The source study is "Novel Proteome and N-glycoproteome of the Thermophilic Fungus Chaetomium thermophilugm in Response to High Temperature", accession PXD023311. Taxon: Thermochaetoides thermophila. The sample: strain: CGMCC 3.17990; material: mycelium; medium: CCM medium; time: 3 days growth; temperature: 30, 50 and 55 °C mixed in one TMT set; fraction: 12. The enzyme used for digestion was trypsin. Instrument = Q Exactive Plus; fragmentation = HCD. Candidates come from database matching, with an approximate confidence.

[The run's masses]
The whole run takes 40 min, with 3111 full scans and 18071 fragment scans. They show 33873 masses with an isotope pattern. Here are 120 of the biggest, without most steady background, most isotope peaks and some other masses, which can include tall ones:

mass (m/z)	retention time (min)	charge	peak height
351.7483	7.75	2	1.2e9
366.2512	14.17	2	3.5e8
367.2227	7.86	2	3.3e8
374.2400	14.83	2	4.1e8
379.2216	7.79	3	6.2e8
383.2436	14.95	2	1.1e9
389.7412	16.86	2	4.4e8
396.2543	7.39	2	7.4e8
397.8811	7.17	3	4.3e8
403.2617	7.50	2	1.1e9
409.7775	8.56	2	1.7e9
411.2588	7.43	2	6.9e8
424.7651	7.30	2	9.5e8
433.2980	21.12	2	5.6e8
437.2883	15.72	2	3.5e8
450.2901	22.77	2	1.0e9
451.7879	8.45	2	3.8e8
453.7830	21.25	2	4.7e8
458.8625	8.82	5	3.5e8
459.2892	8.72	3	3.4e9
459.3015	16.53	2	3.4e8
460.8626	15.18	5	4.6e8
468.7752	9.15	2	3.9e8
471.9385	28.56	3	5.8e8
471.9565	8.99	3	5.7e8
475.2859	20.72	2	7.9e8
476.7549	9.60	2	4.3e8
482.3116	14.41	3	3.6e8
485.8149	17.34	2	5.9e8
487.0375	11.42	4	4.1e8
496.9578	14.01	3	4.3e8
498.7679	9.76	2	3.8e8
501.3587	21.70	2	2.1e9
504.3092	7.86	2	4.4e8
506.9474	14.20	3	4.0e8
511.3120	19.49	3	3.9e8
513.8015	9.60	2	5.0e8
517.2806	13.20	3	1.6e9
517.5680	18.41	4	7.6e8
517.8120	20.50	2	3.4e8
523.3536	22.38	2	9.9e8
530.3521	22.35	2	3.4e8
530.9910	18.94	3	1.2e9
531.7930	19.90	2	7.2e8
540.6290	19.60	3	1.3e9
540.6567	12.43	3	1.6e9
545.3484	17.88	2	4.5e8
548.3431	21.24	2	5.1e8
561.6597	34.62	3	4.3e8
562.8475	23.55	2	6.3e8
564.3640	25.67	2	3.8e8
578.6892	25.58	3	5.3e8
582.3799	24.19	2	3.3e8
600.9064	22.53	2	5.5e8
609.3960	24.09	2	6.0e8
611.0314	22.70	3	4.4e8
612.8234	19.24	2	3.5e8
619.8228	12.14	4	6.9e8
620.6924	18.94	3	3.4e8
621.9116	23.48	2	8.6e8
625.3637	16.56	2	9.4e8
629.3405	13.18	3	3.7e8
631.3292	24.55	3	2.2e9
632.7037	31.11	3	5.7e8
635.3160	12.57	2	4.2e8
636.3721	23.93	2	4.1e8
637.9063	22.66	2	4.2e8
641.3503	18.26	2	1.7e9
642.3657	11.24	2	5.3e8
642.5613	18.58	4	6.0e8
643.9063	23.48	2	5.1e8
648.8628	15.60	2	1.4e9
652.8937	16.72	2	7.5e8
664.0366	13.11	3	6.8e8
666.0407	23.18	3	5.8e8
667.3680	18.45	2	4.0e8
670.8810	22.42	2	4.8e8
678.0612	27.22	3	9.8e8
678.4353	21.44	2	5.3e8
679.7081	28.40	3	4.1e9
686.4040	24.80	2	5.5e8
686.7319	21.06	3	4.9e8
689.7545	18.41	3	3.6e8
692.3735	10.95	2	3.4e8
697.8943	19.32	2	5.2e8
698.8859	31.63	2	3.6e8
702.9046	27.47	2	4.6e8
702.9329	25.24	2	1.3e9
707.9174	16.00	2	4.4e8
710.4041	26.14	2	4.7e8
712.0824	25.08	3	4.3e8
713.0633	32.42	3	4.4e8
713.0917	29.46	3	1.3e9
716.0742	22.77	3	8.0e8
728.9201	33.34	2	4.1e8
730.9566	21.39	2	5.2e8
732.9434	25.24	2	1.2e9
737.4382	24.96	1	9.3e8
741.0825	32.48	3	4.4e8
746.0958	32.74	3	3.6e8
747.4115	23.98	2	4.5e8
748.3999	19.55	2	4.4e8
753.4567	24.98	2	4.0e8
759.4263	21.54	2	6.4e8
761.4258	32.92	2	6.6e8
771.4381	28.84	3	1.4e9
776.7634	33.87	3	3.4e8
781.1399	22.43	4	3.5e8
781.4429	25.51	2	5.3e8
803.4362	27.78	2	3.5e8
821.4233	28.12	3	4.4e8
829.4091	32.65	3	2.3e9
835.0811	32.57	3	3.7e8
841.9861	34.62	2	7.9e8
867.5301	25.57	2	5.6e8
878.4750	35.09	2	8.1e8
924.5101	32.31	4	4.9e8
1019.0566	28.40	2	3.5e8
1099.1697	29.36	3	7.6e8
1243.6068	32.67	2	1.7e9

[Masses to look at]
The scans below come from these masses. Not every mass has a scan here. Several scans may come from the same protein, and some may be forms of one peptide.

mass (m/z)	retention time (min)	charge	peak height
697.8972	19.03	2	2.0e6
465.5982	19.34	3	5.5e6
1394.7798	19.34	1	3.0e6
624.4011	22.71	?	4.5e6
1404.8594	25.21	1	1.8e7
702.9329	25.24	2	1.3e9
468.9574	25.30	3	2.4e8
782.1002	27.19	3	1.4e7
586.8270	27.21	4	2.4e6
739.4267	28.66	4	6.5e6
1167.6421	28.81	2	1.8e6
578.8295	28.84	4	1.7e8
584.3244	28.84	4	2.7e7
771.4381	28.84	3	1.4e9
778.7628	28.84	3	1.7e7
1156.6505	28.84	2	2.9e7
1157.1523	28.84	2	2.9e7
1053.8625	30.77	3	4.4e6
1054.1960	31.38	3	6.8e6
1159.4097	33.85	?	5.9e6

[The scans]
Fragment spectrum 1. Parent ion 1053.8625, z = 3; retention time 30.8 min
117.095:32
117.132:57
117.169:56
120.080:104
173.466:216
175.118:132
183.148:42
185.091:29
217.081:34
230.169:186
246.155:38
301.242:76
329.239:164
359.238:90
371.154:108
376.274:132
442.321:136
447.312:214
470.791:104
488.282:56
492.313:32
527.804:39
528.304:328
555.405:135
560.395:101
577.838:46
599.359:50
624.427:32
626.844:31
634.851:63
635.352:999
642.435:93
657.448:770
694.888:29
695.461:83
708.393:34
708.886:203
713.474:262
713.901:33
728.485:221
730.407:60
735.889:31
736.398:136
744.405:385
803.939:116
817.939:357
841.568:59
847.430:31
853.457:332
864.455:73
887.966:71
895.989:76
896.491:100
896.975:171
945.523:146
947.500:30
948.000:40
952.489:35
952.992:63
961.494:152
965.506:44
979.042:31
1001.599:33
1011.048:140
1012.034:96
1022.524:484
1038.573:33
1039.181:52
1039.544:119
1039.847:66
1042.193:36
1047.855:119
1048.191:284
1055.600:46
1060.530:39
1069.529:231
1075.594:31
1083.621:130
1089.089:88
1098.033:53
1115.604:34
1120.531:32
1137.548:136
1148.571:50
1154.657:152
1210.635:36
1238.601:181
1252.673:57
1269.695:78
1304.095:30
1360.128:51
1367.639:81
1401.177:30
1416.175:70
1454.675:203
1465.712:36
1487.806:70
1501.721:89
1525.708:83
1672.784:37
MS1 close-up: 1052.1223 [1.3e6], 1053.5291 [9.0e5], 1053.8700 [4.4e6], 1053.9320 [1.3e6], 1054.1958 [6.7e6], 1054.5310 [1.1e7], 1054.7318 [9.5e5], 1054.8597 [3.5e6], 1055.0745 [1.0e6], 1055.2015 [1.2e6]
Interpreted peaks:
  635.352 y5
  1022.524 y9
  744.405 b11++
  817.939 b12++
  853.457 b13++
  528.304 b7++
  1048.191 p-NH3+++
  1069.529 b17++
  708.886 b10++
  1454.675 y13
  230.169 tag ion
  1238.601 y11
  896.975 b14++
  329.239 b1
  961.494 b15++
  442.321 b2
  736.398 y6
  1137.548 y10
  555.405 b3
  175.118 y1
  1047.855 p-H2O+++
  470.791 b6++
  120.080 immonium F
  359.238 y3
  1525.708 y14
  1367.639 y12
  1269.695 b9
  301.242 a1
  864.455 y7
  887.966 b14-H2O++
  1416.175 y25++
  1487.806 b11
  952.992 b15-H2O++ isotope
  1252.673 b9-NH3
  488.282 y4
  1098.033 b18++
  1148.571 b19++
  1055.600 b7
  577.838 b8++
  965.506 y8
  1060.530 b17-H2O++
  246.155 y2
  1672.784 y15
  952.489 b15-H2O++
  217.081 SE internal
  1038.573 b7-NH3
  1120.531 y10-NH3
  735.889 b11-NH3++
  626.844 b9-NH3++
  847.430 y7-NH3
  1401.177 b23++
  947.500 y8-H2O
Candidate: [TMT6plex]-VIINRDDVDFAFASETDGTQTFELAR - very strong, 99%

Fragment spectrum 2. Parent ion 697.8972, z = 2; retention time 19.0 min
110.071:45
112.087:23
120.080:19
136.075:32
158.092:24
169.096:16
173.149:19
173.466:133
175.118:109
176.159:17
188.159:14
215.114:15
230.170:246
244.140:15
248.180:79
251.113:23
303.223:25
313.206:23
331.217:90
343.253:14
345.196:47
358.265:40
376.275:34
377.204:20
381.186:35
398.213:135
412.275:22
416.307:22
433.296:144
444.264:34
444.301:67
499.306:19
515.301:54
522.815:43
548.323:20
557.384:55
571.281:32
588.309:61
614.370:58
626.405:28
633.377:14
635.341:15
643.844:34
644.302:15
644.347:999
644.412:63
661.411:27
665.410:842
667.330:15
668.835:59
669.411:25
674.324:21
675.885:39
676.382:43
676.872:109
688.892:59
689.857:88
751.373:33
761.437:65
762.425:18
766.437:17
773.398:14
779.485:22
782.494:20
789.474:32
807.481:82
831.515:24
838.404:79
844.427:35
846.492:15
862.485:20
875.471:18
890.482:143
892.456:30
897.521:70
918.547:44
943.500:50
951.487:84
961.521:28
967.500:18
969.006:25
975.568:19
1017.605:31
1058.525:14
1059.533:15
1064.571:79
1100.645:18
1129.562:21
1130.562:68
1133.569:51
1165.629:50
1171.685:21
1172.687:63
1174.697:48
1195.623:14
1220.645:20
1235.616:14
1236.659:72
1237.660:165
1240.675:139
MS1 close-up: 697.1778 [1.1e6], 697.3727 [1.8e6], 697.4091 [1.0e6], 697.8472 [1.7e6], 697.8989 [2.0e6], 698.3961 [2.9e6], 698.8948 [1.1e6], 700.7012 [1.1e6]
Interpreted peaks:
  230.170 tag ion
  175.118 y1
  331.217 b1
  951.487 y9
  807.481 b5
  838.404 y8
  1064.571 y10
  444.301 b2
  644.412 b4
  588.309 y6
  688.892 p-H2O++
  557.384 b3
  751.373 y7
  571.281 y6-NH3
  789.474 b5-H2O
  136.075 immonium Y
  626.405 b4-H2O
  303.223 a1
  158.092 y1-NH3
  112.087 immonium R-NH3
  779.485 a5
  416.307 a2
  975.568 b7
  215.114 y2-NH3
Candidate: [TMT6plex]-TILSYPASTGR - very strong, 99%
Probably mixed in: [TMT6plex]-M[Oxidation]VSGIIDGK[TMT6plex], 2+, precursor 697.41. Ions: y1 376.275, y2 433.296, y3 548.323, y4 661.411, y6 831.515, b6 846.492, y7 918.547, b7 961.521, y8 1017.605

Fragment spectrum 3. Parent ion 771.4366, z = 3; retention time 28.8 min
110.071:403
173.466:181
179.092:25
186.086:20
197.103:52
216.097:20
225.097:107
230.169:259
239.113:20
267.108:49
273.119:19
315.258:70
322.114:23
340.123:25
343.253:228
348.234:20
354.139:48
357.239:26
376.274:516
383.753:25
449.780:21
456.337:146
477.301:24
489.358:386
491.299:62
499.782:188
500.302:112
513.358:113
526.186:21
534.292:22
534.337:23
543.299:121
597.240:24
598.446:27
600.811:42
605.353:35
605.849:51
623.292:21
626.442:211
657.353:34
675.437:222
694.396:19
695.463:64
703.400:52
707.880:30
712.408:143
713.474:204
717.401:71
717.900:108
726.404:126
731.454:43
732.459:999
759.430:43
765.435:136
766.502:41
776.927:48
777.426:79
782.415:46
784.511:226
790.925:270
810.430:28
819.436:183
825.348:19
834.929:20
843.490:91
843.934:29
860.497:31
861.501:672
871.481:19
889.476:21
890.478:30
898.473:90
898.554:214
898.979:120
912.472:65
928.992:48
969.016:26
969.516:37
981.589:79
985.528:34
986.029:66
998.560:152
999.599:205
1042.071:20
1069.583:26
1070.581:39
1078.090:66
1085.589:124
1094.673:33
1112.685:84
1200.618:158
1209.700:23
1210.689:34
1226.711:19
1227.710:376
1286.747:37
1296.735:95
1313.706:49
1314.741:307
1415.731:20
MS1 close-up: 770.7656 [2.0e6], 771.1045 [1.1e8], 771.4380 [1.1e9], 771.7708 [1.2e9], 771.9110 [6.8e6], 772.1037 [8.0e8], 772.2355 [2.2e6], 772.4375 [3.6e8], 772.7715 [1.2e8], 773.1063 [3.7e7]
Interpreted peaks:
  732.459 y4
  861.501 y5
  376.274 y1
  110.071 immonium H
  489.358 y2
  1227.710 b10
  1314.741 b11
  790.925 b13++
  230.169 tag ion
  343.253 b1
  784.511 b6
  675.437 y3
  898.554 b7
  626.442 b4
  999.599 b8
  713.474 b5
  499.782 y6++
  819.436 b14++
  1200.618 y8
  998.560 y6
  456.337 b2
  765.435 p-H2O+++
  726.404 b12++
  1085.589 y7
  543.299 y7++
  513.358 b3
  717.900 b12-H2O++ isotope
  225.097 SH internal
  1296.735 b11-H2O
  843.490 y5-H2O
  1112.685 b9
  981.589 b8-H2O
  717.401 b12-H2O++
  315.258 a1
  986.029 y16++ isotope
  912.472 b15++
  695.463 b5-H2O
  197.103 SH-CO internal
  1313.706 y9
  267.108 HE internal
  928.992 y15++
  354.139 SHE internal
  782.415 b13-NH3++
  600.811 y8++
  766.502 b6-H2O
  969.516 b16++ isotope
  1286.747 a11
  985.528 y16++
  657.353 y9++
  1210.689 b10-NH3
  1094.673 b9-H2O
  707.880 y10++
  843.934 y13++
  810.430 b14-H2O++
  598.446 a4
  969.016 b16++
  340.123 DSH internal
  1209.700 b10-H2O
  322.114 DSH-H2O internal
  534.292 y7-H2O++
  186.086 AN internal
  834.929 y13-H2O++
  216.097 NT internal
  239.113 HE-CO internal
  273.119 SAN internal
Candidate: [TMT6plex]-LIGLSANTLDSHEGWIK[TMT6plex] - very strong, 99%

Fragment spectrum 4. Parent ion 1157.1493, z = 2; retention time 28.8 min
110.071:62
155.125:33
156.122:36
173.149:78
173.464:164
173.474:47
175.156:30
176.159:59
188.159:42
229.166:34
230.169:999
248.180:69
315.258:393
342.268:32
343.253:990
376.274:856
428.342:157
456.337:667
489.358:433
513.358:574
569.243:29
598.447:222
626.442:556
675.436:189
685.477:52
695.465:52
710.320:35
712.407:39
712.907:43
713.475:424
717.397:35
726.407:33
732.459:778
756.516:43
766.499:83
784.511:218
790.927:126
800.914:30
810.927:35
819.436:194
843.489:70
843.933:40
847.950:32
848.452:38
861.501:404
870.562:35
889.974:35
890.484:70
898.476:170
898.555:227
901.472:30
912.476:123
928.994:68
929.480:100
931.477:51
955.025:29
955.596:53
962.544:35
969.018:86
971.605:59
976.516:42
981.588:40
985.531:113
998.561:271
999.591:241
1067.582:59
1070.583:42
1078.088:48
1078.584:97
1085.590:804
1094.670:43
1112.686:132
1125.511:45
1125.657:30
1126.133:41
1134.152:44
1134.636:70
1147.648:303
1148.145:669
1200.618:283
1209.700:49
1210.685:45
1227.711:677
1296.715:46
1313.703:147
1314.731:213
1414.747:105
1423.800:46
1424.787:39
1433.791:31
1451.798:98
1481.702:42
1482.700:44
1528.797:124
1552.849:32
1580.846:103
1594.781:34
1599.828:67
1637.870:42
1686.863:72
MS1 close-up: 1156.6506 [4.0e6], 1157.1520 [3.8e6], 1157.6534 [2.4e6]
Interpreted peaks:
  230.169 tag ion
  343.253 b1
  376.274 y1
  1085.590 y7
  732.459 y4
  1227.711 b10
  1148.145 p-NH3++
  456.337 b2
  513.358 b3
  626.442 b4
  489.358 y2
  713.475 b5
  861.501 y5
  315.258 a1
  1147.648 p-H2O++
  1200.618 y8
  998.561 y6
  898.555 b7
  598.447 a4
  784.511 b6
  819.436 b14++
  675.436 y3
  428.342 a2
  1313.703 y9
  1112.686 b9
  790.927 b13++
  1528.797 y11
  912.476 b15++
  985.531 y16++
  1414.747 y10
  1580.846 b13
  1451.798 b12
  969.018 b16++
  766.499 b6-H2O
  1686.863 y13
  843.489 y5-H2O
  928.994 y15++
  1599.828 y12
  110.071 immonium H
  1067.582 y7-H2O
  685.477 a5
  695.465 b5-H2O
  1209.700 b10-H2O
  1423.800 a12
  1210.685 b10-NH3
  1094.670 b9-H2O
  756.516 a6
  1637.870 b14
  976.516 y16-H2O++
  843.933 y13++
  981.588 b8-H2O
  810.927 b14-NH3++
  717.397 b12-H2O++
  870.562 a7
  726.407 b12++
  1552.849 a13
  1433.791 b12-H2O
Candidate: [TMT6plex]-LIGLSANTLDSHEGWIK[TMT6plex] isolated at M+1 - very strong, 99%

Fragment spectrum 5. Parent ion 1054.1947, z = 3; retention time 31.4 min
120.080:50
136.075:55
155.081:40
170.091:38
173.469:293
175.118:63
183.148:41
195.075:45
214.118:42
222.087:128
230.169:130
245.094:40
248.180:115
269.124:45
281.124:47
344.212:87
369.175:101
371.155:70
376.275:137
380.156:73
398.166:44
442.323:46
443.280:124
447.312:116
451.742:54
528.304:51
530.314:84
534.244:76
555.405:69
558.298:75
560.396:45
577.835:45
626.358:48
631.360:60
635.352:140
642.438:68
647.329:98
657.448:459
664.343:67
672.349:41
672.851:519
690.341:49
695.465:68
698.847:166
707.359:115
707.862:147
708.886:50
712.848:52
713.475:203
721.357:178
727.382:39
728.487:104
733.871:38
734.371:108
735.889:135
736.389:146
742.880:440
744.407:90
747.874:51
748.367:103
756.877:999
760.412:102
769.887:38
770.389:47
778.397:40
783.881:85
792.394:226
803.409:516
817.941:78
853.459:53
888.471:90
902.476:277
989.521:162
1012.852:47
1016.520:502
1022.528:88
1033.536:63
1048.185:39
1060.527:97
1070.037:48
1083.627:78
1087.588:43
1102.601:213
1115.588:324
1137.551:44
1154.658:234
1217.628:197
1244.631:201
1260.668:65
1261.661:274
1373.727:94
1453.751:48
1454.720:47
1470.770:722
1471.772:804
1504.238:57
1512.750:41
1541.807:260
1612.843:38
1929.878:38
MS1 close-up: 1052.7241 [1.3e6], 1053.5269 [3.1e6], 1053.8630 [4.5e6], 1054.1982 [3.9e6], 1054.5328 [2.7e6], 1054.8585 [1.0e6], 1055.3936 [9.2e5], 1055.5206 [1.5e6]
Interpreted peaks:
  1471.772 b11-NH3 isotope
  1470.770 b11-NH3
  1154.658 b8
  736.389 y6
  635.352 y5
  735.889 b11-NH3++
  230.169 tag ion
  1060.527 b17-H2O++
  888.471 b14-NH3++
  744.407 b11++
  1022.528 y9
  817.941 b12++
  555.405 b3
  175.118 y1
  853.459 b13++
  528.304 b7++
  120.080 immonium F
  708.886 b10++
  626.358 b9-H2O++
  442.323 b2
  577.835 b8++
  1137.551 y10
  1048.185 p-NH3+++
Candidate: [TMT6plex]-VIINRDDVDFAFASETDGTQTFELAR isolated at M+1 - very strong, 99%

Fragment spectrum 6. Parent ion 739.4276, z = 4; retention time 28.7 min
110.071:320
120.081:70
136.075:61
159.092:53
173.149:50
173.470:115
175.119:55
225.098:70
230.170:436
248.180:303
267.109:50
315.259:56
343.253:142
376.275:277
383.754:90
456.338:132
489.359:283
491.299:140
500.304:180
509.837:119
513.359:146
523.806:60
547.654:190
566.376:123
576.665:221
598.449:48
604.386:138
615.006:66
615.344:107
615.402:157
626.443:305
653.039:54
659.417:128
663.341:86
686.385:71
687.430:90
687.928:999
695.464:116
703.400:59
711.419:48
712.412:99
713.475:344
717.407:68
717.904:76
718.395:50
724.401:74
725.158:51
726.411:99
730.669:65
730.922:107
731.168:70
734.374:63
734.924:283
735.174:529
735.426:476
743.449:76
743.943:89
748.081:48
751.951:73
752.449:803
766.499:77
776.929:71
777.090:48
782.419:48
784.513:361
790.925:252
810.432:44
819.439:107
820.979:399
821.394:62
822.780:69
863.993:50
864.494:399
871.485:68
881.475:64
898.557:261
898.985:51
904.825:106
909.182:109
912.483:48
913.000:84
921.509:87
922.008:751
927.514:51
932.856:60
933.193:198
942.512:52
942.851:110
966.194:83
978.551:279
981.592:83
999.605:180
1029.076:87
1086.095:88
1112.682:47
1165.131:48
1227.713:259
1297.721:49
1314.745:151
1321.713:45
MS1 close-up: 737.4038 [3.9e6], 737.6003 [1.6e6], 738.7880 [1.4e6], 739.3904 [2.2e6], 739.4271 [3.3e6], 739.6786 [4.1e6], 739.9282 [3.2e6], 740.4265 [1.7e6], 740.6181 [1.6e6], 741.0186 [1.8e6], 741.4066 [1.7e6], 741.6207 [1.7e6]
Relative to scan 3, this peptide measures about 642.39 Da heavier. Recurring here: that scan's b10, b11, b12++, b13++, b14++, b15++, y1 and y2. Shifted by that mass, divided by the ion's charge: scan 3's y6++ to 820.979 (y9++ here), y7++ to 864.494 (y10++ here), y8++ to 922.008 (y11++ here), y9++ to 978.551 (y12++ here), y10++ to 1029.076 (y13++ here).
Interpreted peaks:
  687.928 y7++
  752.449 y8++
  922.008 y11++
  735.174 p-NH3++++
  735.426 p-NH3++++ isotope
  230.170 tag ion
  820.979 y9++
  864.494 y10++
  784.513 b6
  713.475 b5
  110.071 immonium H
  626.443 b4
  489.359 y2
  734.924 p-H2O++++
  978.551 y12++
  376.275 y1
  898.557 b7
  1227.713 b10
  790.925 b13++
  576.665 y10+++
  547.654 y9+++
  999.605 b8
  1314.745 b11
  513.359 b3
  343.253 b1
  456.338 b2
  659.417 y6++
  566.376 y5++
  509.837 y4++
  695.464 b5-H2O
  615.344 y11+++ isotope
  819.439 b14++
  726.411 b12++
  743.943 y8-NH3++
  1086.095 y14++
  1029.076 y13++
  913.000 y11-H2O++
  981.592 b8-H2O
  766.499 b6-H2O
  743.449 y8-H2O++
  717.904 b12-H2O++ isotope
  724.401 y14+++
  686.385 y13+++
  225.098 SH internal
  822.780 b18+++
  871.485 y19+++
  717.407 b12-H2O++
  615.006 y11+++
  315.259 a1
  159.092 immonium W
  267.109 HE internal
  1297.721 b11-NH3
  782.419 b13-NH3++
  598.449 a4
  1165.131 y16++
  748.081 y15+++
  912.483 b15++
  777.090 y16+++
  1112.682 b9
  810.432 b14-H2O++
Candidate: [TMT6plex]-LIGLSANTLDSHEGWIK[TMT6plex]D[Carbamidomethyl]IK[TMT6plex] - moderate, 65%

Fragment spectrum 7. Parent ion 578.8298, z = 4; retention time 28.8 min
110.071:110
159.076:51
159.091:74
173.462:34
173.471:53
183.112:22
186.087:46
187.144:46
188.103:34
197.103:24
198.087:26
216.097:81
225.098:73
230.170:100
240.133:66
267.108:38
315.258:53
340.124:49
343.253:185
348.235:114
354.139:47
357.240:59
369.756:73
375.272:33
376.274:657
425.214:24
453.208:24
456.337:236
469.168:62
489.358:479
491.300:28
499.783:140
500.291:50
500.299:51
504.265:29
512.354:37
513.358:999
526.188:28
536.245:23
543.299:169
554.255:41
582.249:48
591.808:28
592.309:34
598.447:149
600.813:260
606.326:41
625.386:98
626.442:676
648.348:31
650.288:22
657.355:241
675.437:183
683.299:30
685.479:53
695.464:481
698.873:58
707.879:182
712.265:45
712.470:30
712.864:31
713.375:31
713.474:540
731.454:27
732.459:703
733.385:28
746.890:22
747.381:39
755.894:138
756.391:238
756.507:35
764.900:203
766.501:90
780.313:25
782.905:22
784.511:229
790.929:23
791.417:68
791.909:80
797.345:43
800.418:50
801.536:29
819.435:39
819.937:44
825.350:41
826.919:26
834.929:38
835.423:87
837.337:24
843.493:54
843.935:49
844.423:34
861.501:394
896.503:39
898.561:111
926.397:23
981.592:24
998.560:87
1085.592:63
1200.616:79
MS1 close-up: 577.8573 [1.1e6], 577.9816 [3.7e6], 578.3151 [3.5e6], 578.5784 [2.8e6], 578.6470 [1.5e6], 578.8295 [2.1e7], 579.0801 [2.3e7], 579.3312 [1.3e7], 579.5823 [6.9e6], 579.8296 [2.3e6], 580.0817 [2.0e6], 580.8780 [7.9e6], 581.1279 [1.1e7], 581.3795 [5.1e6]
The same neutral mass as scan 3, in a different charge state and at about the same time. Shared peaks include scan 3's y6++, y7, y7++, y8, y8++, y9++, y10++ and y13++.
Interpreted peaks:
  513.358 b3
  732.459 y4
  626.442 b4
  376.274 y1
  713.474 b5
  695.464 b5-H2O
  489.358 y2
  861.501 y5
  600.813 y8++
  657.355 y9++
  756.391 y11-NH3++
  456.337 b2
  784.511 b6
  764.900 y11++
  343.253 b1
  675.437 y3
  707.879 y10++
  543.299 y7++
  598.447 a4
  499.783 y6++
  755.894 y11-H2O++
  898.561 b7
  110.071 immonium H
  230.170 tag ion
  766.501 b6-H2O
  835.423 y13-NH3++
  998.560 y6
  216.097 NT internal
  791.909 y12-NH3++
  1200.616 y8
  159.091 immonium W
  225.098 SH internal
  791.417 y12-H2O++
  1085.592 y7
  469.168 DSHE internal
  698.873 y10-H2O++
  843.493 y5-H2O
  685.479 a5
  315.258 a1
  159.076 SA internal
  800.418 y12++
  340.124 DSH internal
  843.935 y13++
  354.139 SHE internal
  186.087 AN internal
  819.937 b14++ isotope
  819.435 b14++
  267.108 HE internal
  834.929 y13-H2O++
  592.309 y8-H2O++ isotope
  188.103 NT-CO internal
  648.348 y9-H2O++
  591.808 y8-H2O++
  198.087 NT-H2O internal
  197.103 SH-CO internal
  981.592 b8-H2O
  453.208 LDSH internal
  790.929 b13++
Candidate: [TMT6plex]-LIGLSANTLDSHEGWIK[TMT6plex] - very strong, 99%

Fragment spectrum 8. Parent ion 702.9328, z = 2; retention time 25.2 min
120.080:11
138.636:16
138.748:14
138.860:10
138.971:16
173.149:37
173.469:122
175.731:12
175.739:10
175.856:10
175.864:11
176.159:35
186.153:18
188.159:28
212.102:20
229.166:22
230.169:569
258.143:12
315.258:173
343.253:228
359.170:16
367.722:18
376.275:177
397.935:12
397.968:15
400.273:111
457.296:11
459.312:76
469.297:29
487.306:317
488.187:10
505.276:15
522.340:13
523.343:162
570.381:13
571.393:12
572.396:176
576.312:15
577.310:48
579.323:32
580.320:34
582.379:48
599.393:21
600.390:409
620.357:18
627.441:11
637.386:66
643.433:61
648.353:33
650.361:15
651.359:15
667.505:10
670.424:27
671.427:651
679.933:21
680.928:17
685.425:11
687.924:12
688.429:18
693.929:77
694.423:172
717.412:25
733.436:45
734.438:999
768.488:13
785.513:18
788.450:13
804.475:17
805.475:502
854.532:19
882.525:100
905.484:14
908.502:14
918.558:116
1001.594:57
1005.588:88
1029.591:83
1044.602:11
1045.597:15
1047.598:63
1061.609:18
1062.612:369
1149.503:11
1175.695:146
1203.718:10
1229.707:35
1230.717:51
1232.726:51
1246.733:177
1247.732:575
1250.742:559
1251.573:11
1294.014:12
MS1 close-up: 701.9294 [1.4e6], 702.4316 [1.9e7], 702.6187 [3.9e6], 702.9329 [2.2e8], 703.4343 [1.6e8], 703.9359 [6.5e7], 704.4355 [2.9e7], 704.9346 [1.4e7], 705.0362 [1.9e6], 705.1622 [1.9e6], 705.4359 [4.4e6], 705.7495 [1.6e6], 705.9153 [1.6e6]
Interpreted peaks:
  734.438 y4
  671.427 b5
  230.169 tag ion
  805.475 y5
  600.390 b4
  1062.612 y8
  487.306 b3
  343.253 b1
  376.275 y1
  572.396 a4
  315.258 a1
  694.423 p-NH3++
  523.343 y2
  918.558 y6
  400.273 b2
  882.525 b7
  1005.588 y7
  1029.591 b8
  693.929 p-H2O++
  459.312 a3
  637.386 y3
  643.433 a5
  1001.594 a8
  582.379 b4-H2O
  469.297 b3-H2O
  717.412 y4-NH3
  212.102 PN internal
  854.532 a7
  620.357 y3-NH3
  367.722 y4++
  359.170 PNF internal
  788.450 y5-NH3
  258.143 GSI internal
  120.080 immonium F
  1044.602 y8-H2O
Candidate: [TMT6plex]-LGSIAPNFK[TMT6plex] - very strong, 99%

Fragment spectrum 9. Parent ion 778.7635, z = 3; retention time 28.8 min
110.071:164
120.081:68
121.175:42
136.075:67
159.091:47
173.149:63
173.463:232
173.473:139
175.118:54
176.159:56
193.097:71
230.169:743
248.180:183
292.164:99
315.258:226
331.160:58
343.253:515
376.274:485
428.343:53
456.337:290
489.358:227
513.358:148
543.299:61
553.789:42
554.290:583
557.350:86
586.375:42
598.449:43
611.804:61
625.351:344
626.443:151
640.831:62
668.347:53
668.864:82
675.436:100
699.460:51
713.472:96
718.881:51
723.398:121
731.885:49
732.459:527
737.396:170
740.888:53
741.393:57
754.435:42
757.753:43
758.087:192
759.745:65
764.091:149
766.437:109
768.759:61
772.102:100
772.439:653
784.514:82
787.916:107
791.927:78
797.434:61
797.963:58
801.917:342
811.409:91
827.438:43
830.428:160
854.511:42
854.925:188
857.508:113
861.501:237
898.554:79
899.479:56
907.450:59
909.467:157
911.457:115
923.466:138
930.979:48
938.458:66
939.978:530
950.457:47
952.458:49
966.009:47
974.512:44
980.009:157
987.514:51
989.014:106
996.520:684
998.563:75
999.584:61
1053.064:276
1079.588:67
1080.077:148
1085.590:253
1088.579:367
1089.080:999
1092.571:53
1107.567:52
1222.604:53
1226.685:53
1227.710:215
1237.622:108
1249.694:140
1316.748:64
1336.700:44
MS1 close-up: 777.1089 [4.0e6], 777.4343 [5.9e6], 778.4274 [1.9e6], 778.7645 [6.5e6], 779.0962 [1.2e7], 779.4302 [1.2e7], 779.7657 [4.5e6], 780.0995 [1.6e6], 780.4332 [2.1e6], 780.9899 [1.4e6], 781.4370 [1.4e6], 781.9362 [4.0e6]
Relative to scan 7, this peptide measures about 21.98 Da heavier. The peaks in common include that scan's y1, y2, y3, y4, y5, y6, y7 and y7++. Shifted by that mass, divided by the ion's charge: scan 7's b13++ to 801.917, b14++ to 830.428, y8 to 1222.604, y8++ to 611.804, y9++ to 668.347.
Interpreted peaks:
  230.169 tag ion
  996.520 y16++
  939.978 y15++
  732.459 y4
  343.253 b1
  376.274 y1
  801.917 b13++
  456.337 b2
  1085.590 y7
  861.501 y5
  489.358 y2
  315.258 a1
  854.925 y13++
  737.396 b12++
  110.071 immonium H
  830.428 b14++
  980.009 b16++
  626.443 b4
  513.358 b3
  1249.694 b10
  923.466 b15++
  675.436 y3
  713.472 b5
  811.409 y12++
  784.514 b6
  898.554 b7
  998.563 y6
  543.299 y7++
  611.804 y8++
  668.347 y9++
  428.343 a2
  1222.604 y8
  987.514 y16-H2O++
  930.979 y15-H2O++
  159.091 immonium W
  598.449 a4
Candidate: [TMT6plex]-LIGLSANTLDSHEGWIK[TMT6plex] plus a sodium ion in place of a proton (+21.982 Da), site not determined - strong, 90%

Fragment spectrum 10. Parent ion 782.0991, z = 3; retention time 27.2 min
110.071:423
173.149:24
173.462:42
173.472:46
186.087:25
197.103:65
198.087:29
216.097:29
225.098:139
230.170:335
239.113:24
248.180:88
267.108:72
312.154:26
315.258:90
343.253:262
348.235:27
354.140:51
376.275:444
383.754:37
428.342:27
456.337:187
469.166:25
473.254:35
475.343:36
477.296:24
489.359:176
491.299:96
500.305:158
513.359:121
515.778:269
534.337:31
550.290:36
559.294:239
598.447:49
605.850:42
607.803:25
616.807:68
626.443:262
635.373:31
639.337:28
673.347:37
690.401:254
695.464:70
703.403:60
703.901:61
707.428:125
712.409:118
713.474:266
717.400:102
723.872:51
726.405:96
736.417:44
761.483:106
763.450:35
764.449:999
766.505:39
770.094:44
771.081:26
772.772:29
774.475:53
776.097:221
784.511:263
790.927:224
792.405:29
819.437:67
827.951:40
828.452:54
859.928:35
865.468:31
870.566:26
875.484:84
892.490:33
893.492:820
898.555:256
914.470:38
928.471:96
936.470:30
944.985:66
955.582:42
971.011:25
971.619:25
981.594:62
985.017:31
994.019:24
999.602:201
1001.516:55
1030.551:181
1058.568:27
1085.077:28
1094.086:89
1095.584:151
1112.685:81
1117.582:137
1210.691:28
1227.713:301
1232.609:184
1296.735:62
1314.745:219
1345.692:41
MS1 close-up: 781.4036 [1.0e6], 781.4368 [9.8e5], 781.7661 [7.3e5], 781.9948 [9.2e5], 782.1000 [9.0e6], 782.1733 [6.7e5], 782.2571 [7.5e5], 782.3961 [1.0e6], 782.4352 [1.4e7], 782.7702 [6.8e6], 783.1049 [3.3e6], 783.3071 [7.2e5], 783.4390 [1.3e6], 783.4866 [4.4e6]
Against scan 7, this peptide measures about 31.99 Da heavier. Shared peaks include that scan's b4, b5, b6, b7, b13++, b14++, y1 and y2. Moved by the same mass, divided by the ion's charge: that scan's y3 to 707.428, y4 to 764.449, y5 to 893.492, y6 to 1030.551, y6++ to 515.778.
Interpreted peaks:
  764.449 y4
  893.492 y5
  376.275 y1
  110.071 immonium H
  230.170 tag ion
  1227.713 b10
  515.778 y6++
  713.474 b5
  784.511 b6
  626.443 b4
  343.253 b1
  898.555 b7
  690.401 y3-NH3
  559.294 y7++
  790.927 b13++
  776.097 p-H2O+++
  1314.745 b11
  999.602 b8
  456.337 b2
  1232.609 y8
  1030.551 y6
  489.359 y2
  225.098 SH internal
  1117.582 y7
  707.428 y3
  513.359 b3
  717.400 b12-H2O++
  726.405 b12++
  928.471 b15++
  315.258 a1
  875.484 y5-H2O
  1112.685 b9
  267.108 HE internal
  695.464 b5-H2O
  616.807 y8++
  819.437 b14++
  944.985 y15++
  197.103 SH-CO internal
  981.594 b8-H2O
  1296.735 b11-H2O
  1001.516 y16++
  723.872 y10++
  354.140 SHE internal
  598.447 a4
  1345.692 y9
  766.505 b6-H2O
  673.347 y9++
  550.290 y7-H2O++
  859.928 y13++
  985.017 b16++
  936.470 y15-NH3++
  216.097 NT internal
  198.087 NT-H2O internal
  1210.691 b10-NH3
  428.342 a2
  607.803 y8-H2O++
  469.166 DSHE internal
  186.087 AN internal
  239.113 HE-CO internal
Candidate: [TMT6plex]-LIGLSANTLDSHEGW[Dioxidation]IK[TMT6plex] - strong, 90%

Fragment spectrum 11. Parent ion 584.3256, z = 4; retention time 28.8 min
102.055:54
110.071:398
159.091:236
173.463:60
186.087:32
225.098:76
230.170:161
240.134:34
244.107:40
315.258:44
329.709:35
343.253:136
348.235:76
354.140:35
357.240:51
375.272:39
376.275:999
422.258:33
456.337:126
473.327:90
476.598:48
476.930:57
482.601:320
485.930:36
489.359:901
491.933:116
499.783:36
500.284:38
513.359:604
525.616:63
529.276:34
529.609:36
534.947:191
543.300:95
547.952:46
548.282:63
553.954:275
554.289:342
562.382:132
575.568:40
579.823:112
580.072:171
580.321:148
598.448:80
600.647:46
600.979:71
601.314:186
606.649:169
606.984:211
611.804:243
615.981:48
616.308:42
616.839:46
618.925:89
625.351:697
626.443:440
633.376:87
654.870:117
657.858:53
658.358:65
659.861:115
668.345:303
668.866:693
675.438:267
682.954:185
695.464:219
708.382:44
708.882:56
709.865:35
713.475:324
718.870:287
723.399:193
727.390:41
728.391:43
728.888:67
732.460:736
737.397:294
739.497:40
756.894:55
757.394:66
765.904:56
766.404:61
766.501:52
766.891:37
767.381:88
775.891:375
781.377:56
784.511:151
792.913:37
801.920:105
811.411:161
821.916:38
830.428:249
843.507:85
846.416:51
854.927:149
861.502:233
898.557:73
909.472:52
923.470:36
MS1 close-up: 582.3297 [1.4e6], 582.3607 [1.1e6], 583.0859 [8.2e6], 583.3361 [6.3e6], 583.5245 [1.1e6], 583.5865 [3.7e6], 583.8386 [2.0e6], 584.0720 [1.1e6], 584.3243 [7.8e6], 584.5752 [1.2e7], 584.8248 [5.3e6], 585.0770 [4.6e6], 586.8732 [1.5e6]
Same neutral mass as scan 9, in a different charge state and at about the same time. The peaks in common include that scan's y3, y4, y5, y7++, y8++, y9++, y12++ and y13++.
Interpreted peaks:
  376.275 y1
  489.359 y2
  732.460 y4
  513.359 b3
  626.443 b4
  110.071 immonium H
  775.891 y11++
  713.475 b5
  668.345 y9++
  737.397 b12++
  718.870 y10++
  675.438 y3
  830.428 b14++
  611.804 y8++
  159.091 immonium W
  861.502 y5
  695.464 b5-H2O
  580.072 p-NH3++++
  811.411 y12++
  230.170 tag ion
  784.511 b6
  854.927 y13++
  580.321 p-NH3++++ isotope
  343.253 b1
  456.337 b2
  579.823 p-H2O++++
  801.920 b13++
  543.300 y7++
  767.381 y11-NH3++
  598.448 a4
  225.098 SH internal
  898.557 b7
  728.888 b12-NH3++
  102.055 immonium E
  766.501 b6-H2O
  846.416 y13-NH3++
  315.258 a1
  728.391 b12-H2O++
  244.107 GW internal
  500.284 y6++ isotope
  821.916 b14-NH3++
  792.913 b13-H2O++
  766.891 y11-H2O++
  499.783 y6++
  923.470 b15++
  329.709 y3-NH3++
  709.865 y10-H2O++
  354.140 SHE internal
  186.087 AN internal
Candidate: [TMT6plex]-LIGLSANTLDSHEGWIK[TMT6plex] and a sodium ion in place of a proton (+21.982 Da), position not fixed by the fragments - strong, 90%

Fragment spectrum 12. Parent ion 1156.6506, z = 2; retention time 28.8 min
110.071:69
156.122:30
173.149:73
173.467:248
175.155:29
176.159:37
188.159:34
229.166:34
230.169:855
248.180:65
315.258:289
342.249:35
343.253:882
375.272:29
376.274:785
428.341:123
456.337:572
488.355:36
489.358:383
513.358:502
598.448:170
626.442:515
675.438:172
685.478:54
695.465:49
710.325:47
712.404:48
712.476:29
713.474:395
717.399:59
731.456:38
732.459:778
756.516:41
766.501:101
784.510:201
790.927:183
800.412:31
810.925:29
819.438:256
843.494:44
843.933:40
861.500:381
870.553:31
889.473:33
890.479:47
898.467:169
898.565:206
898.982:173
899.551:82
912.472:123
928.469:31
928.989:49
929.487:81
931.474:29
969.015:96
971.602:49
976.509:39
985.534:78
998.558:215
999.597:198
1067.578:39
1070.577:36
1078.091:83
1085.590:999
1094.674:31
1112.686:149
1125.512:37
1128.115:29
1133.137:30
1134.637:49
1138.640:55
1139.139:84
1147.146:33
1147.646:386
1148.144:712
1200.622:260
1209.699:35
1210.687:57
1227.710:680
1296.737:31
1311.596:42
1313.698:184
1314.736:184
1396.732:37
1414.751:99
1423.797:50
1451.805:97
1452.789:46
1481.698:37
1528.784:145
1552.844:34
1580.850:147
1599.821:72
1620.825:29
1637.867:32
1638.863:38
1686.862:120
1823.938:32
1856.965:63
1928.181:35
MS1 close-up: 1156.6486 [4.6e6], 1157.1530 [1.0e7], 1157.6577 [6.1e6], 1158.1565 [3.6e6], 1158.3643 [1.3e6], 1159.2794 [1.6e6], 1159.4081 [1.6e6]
The same neutral mass as scan 3, at another charge and at about the same time. The peaks in common include scan 3's y5, y6, y7, y8, y9, y13++, y15++ and y16++.
Interpreted peaks:
  1085.590 y7
  343.253 b1
  230.169 tag ion
  376.274 y1
  732.459 y4
  1148.144 p-NH3++
  1227.710 b10
  456.337 b2
  626.442 b4
  513.358 b3
  713.474 b5
  1147.646 p-H2O++
  489.358 y2
  861.500 y5
  315.258 a1
  1200.622 y8
  819.438 b14++
  998.558 y6
  784.510 b6
  999.597 b8
  1314.736 b11
  1313.698 y9
  790.927 b13++
  675.438 y3
  598.448 a4
  1112.686 b9
  1580.850 b13
  1528.784 y11
  912.472 b15++
  428.341 a2
  1686.862 y13
  766.501 b6-H2O
  1414.751 y10
  1451.805 b12
  969.015 b16++
  929.487 y15++ isotope
  985.534 y16++
  1599.821 y12
  110.071 immonium H
  1856.965 y15
  717.399 b12-H2O++
  1210.687 b10-NH3
  685.478 a5
  1423.797 a12
  695.465 b5-H2O
  971.602 a8
  928.989 y15++
  843.494 y5-H2O
  756.516 a6
  843.933 y13++
  1067.578 y7-H2O
  1638.863 b14 isotope
  1396.732 y10-H2O
  1209.699 b10-H2O
  1552.844 a13
  1637.867 b14
  1823.938 b15
  1094.674 b9-H2O
  800.412 y12++
  1296.737 b11-H2O
  810.925 b14-NH3++
  1620.825 b14-NH3
Candidate: [TMT6plex]-LIGLSANTLDSHEGWIK[TMT6plex] - very strong, 99%

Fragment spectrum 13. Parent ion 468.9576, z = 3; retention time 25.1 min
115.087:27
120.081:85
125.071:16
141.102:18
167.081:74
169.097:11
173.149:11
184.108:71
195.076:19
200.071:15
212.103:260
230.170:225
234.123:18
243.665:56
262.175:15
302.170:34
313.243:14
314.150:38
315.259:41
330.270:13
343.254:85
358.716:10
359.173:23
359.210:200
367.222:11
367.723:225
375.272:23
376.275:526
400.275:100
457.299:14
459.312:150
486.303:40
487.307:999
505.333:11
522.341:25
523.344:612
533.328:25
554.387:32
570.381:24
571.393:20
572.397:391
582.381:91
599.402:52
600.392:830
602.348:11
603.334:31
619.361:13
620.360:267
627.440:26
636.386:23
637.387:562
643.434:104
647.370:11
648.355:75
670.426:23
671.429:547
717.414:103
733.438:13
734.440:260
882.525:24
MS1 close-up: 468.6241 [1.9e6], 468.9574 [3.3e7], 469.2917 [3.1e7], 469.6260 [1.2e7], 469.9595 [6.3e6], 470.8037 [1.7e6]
The same neutral mass as scan 8, in a different charge state and at about the same time. The peaks in common include that scan's b4, b5, b7, y1, y2, y3, y4 and y4++.
Interpreted peaks:
  487.307 b3
  600.392 b4
  523.344 y2
  637.387 y3
  671.429 b5
  376.275 y1
  572.397 a4
  620.360 y3-NH3
  734.440 y4
  212.103 PN internal
  230.170 tag ion
  367.723 y4++
  359.210 y4-NH3++
  459.312 a3
  643.434 a5
  717.414 y4-NH3
  400.275 b2
  582.381 b4-H2O
  343.254 b1
  120.081 immonium F
  184.108 PN-CO internal
  315.259 a1
  882.525 b7
  359.173 PNF internal
  141.102 AP-CO internal
  262.175 y2++
  169.097 AP internal
  505.333 y2-H2O
Candidate: [TMT6plex]-LGSIAPNFK[TMT6plex] - very strong, 99%

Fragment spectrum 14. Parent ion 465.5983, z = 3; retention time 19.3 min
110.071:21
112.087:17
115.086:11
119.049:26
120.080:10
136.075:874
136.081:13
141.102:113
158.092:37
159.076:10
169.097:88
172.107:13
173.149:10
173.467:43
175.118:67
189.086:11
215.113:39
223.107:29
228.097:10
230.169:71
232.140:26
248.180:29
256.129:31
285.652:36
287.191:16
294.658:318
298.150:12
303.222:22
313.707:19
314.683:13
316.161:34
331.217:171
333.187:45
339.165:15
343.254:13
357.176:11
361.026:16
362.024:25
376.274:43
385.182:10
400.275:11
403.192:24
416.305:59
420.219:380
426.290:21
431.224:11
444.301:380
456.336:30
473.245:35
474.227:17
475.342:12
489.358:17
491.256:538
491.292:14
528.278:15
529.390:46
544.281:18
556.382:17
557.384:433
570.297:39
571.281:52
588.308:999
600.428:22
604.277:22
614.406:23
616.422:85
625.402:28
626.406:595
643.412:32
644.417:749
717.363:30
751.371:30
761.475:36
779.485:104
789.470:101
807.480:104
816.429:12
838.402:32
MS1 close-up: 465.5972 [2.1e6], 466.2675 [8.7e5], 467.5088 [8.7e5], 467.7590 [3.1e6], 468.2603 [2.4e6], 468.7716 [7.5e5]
The same neutral mass as scan 2, at another charge and at about the same time. Recurring here: that scan's b2, b3, b4, b5, y1, y6, y7 and y8.
Interpreted peaks:
  588.308 y6
  136.075 immonium Y
  644.417 b4
  626.406 b4-H2O
  491.256 y5
  557.384 b3
  444.301 b2
  420.219 y4
  294.658 y6++
  331.217 b1
  141.102 PA-CO internal
  807.480 b5
  779.485 a5
  789.470 b5-H2O
  169.097 PA internal
  616.422 a4
  230.169 tag ion
  175.118 y1
  416.305 a2
  571.281 y6-NH3
  529.390 a3
  333.187 y3
  215.113 y2-NH3
  570.297 y6-H2O
  158.092 y1-NH3
  285.652 y6-H2O++
  473.245 y5-H2O
  316.161 y3-NH3
  838.402 y8
  256.129 PAS internal
  751.371 y7
  232.140 y2
  403.192 y4-NH3
  303.222 a1
  426.290 b2-H2O
  112.087 immonium R-NH3
  474.227 y5-NH3
  189.086 ST internal
  357.176 PAST internal
  159.076 AS internal
Candidate: [TMT6plex]-TILSYPASTGR - very strong, 99%

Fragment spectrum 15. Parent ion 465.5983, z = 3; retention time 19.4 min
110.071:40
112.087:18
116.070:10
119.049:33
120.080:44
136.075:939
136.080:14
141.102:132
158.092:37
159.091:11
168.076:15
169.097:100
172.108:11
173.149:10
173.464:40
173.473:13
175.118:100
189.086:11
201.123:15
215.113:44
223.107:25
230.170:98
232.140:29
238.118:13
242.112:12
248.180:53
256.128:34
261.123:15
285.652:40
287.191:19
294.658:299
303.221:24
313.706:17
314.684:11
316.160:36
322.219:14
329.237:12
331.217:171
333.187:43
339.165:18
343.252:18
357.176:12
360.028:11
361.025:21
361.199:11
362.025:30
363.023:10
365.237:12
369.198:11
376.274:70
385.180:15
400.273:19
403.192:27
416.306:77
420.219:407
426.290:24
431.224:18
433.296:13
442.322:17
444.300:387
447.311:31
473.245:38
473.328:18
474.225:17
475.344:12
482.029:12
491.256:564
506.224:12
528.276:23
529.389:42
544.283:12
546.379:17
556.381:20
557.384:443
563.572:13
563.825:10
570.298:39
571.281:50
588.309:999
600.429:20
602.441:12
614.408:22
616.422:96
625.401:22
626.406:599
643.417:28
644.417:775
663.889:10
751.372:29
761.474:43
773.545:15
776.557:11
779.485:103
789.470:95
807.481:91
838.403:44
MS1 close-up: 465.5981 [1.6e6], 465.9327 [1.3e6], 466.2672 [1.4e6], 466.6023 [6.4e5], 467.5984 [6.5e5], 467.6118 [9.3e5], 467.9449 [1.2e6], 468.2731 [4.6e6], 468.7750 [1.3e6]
Same precursor as scan 14 and at about the same time. The peaks in common include that scan's y2, y3, y4, y5, y6, y6++, y7 and y8.
Interpreted peaks:
  588.309 y6
  136.075 immonium Y
  644.417 b4
  626.406 b4-H2O
  491.256 y5
  557.384 b3
  420.219 y4
  444.300 b2
  294.658 y6++
  331.217 b1
  141.102 PA-CO internal
  779.485 a5
  169.097 PA internal
  175.118 y1
  230.170 tag ion
  616.422 a4
  789.470 b5-H2O
  807.481 b5
  416.306 a2
  571.281 y6-NH3
  838.403 y8
  215.113 y2-NH3
  333.187 y3
  529.389 a3
  285.652 y6-H2O++
  570.298 y6-H2O
  473.245 y5-H2O
  158.092 y1-NH3
  316.160 y3-NH3
  256.128 PAS internal
  232.140 y2
  751.372 y7
  403.192 y4-NH3
  303.221 a1
  426.290 b2-H2O
  112.087 immonium R-NH3
  474.225 y5-NH3
  201.123 LS internal
  261.123 YP internal
  238.118 PAS-H2O internal
  357.176 PAST internal
  189.086 ST internal
Candidate: [TMT6plex]-TILSYPASTGR - very strong, 99%

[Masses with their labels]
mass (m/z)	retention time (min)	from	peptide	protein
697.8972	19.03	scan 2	[TMT6plex]-TILSYPASTGR	Putative mitochondrial peroxiredoxin prx1 protein (G0SAT5)
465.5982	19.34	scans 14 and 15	[TMT6plex]-TILSYPASTGR	Putative mitochondrial peroxiredoxin prx1 protein (G0SAT5)
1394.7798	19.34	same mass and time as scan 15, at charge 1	[TMT6plex]-TILSYPASTGR	Putative mitochondrial peroxiredoxin prx1 protein (G0SAT5)
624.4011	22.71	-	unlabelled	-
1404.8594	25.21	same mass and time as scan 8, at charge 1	[TMT6plex]-LGSIAPNFK[TMT6plex]	Putative mitochondrial peroxiredoxin prx1 protein (G0SAT5)
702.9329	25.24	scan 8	[TMT6plex]-LGSIAPNFK[TMT6plex]	Putative mitochondrial peroxiredoxin prx1 protein (G0SAT5)
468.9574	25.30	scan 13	[TMT6plex]-LGSIAPNFK[TMT6plex]	Putative mitochondrial peroxiredoxin prx1 protein (G0SAT5)
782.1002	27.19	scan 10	[TMT6plex]-LIGLSANTLDSHEGW[Dioxidation]IK[TMT6plex]	Putative mitochondrial peroxiredoxin prx1 protein (G0SAT5)
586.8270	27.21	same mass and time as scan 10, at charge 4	[TMT6plex]-LIGLSANTLDSHEGW[Dioxidation]IK[TMT6plex]	Putative mitochondrial peroxiredoxin prx1 protein (G0SAT5)
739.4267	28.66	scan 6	[TMT6plex]-LIGLSANTLDSHEGWIK[TMT6plex]D[Carbamidomethyl]IK[TMT6plex] (uncertain)	Putative mitochondrial peroxiredoxin prx1 protein (G0SAT5), if the peptide is right
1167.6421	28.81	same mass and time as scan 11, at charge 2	[TMT6plex]-LIGLSANTLDSHEGWIK[TMT6plex] plus a sodium ion in place of a proton (+21.982 Da), site not determined	Putative mitochondrial peroxiredoxin prx1 protein (G0SAT5)
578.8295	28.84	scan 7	[TMT6plex]-LIGLSANTLDSHEGWIK[TMT6plex]	Putative mitochondrial peroxiredoxin prx1 protein (G0SAT5)
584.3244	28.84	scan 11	[TMT6plex]-LIGLSANTLDSHEGWIK[TMT6plex] + a sodium ion in place of a proton (+21.982 Da) (site open)	Putative mitochondrial peroxiredoxin prx1 protein (G0SAT5)
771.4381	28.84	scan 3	[TMT6plex]-LIGLSANTLDSHEGWIK[TMT6plex]	Putative mitochondrial peroxiredoxin prx1 protein (G0SAT5)
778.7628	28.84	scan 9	[TMT6plex]-LIGLSANTLDSHEGWIK[TMT6plex] plus a sodium ion in place of a proton (+21.982 Da), site not determined	Putative mitochondrial peroxiredoxin prx1 protein (G0SAT5)
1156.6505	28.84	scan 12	[TMT6plex]-LIGLSANTLDSHEGWIK[TMT6plex]	Putative mitochondrial peroxiredoxin prx1 protein (G0SAT5)
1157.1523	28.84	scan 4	[TMT6plex]-LIGLSANTLDSHEGWIK[TMT6plex] isolated at M+1	Putative mitochondrial peroxiredoxin prx1 protein (G0SAT5)
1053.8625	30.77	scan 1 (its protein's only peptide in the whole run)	[TMT6plex]-VIINRDDVDFAFASETDGTQTFELAR	PITH domain-containing protein (G0RZC8) (rests on one peptide)
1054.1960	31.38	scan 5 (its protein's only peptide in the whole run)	[TMT6plex]-VIINRDDVDFAFASETDGTQTFELAR isolated at M+1	PITH domain-containing protein (G0RZC8) (rests on one peptide)
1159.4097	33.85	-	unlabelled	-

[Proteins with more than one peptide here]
- Scans 2, 3, 4, 7, 8, 9, 10, 11, 12, 13, 14 and 15: 3 peptides of Putative mitochondrial peroxiredoxin prx1 protein (CTHT_0047710, G0SAT5, Chaetomium thermophilum). These scans cover residues 12-20, 73-89 and 149-159 of its 225 residues. Scan 6 may belong here too.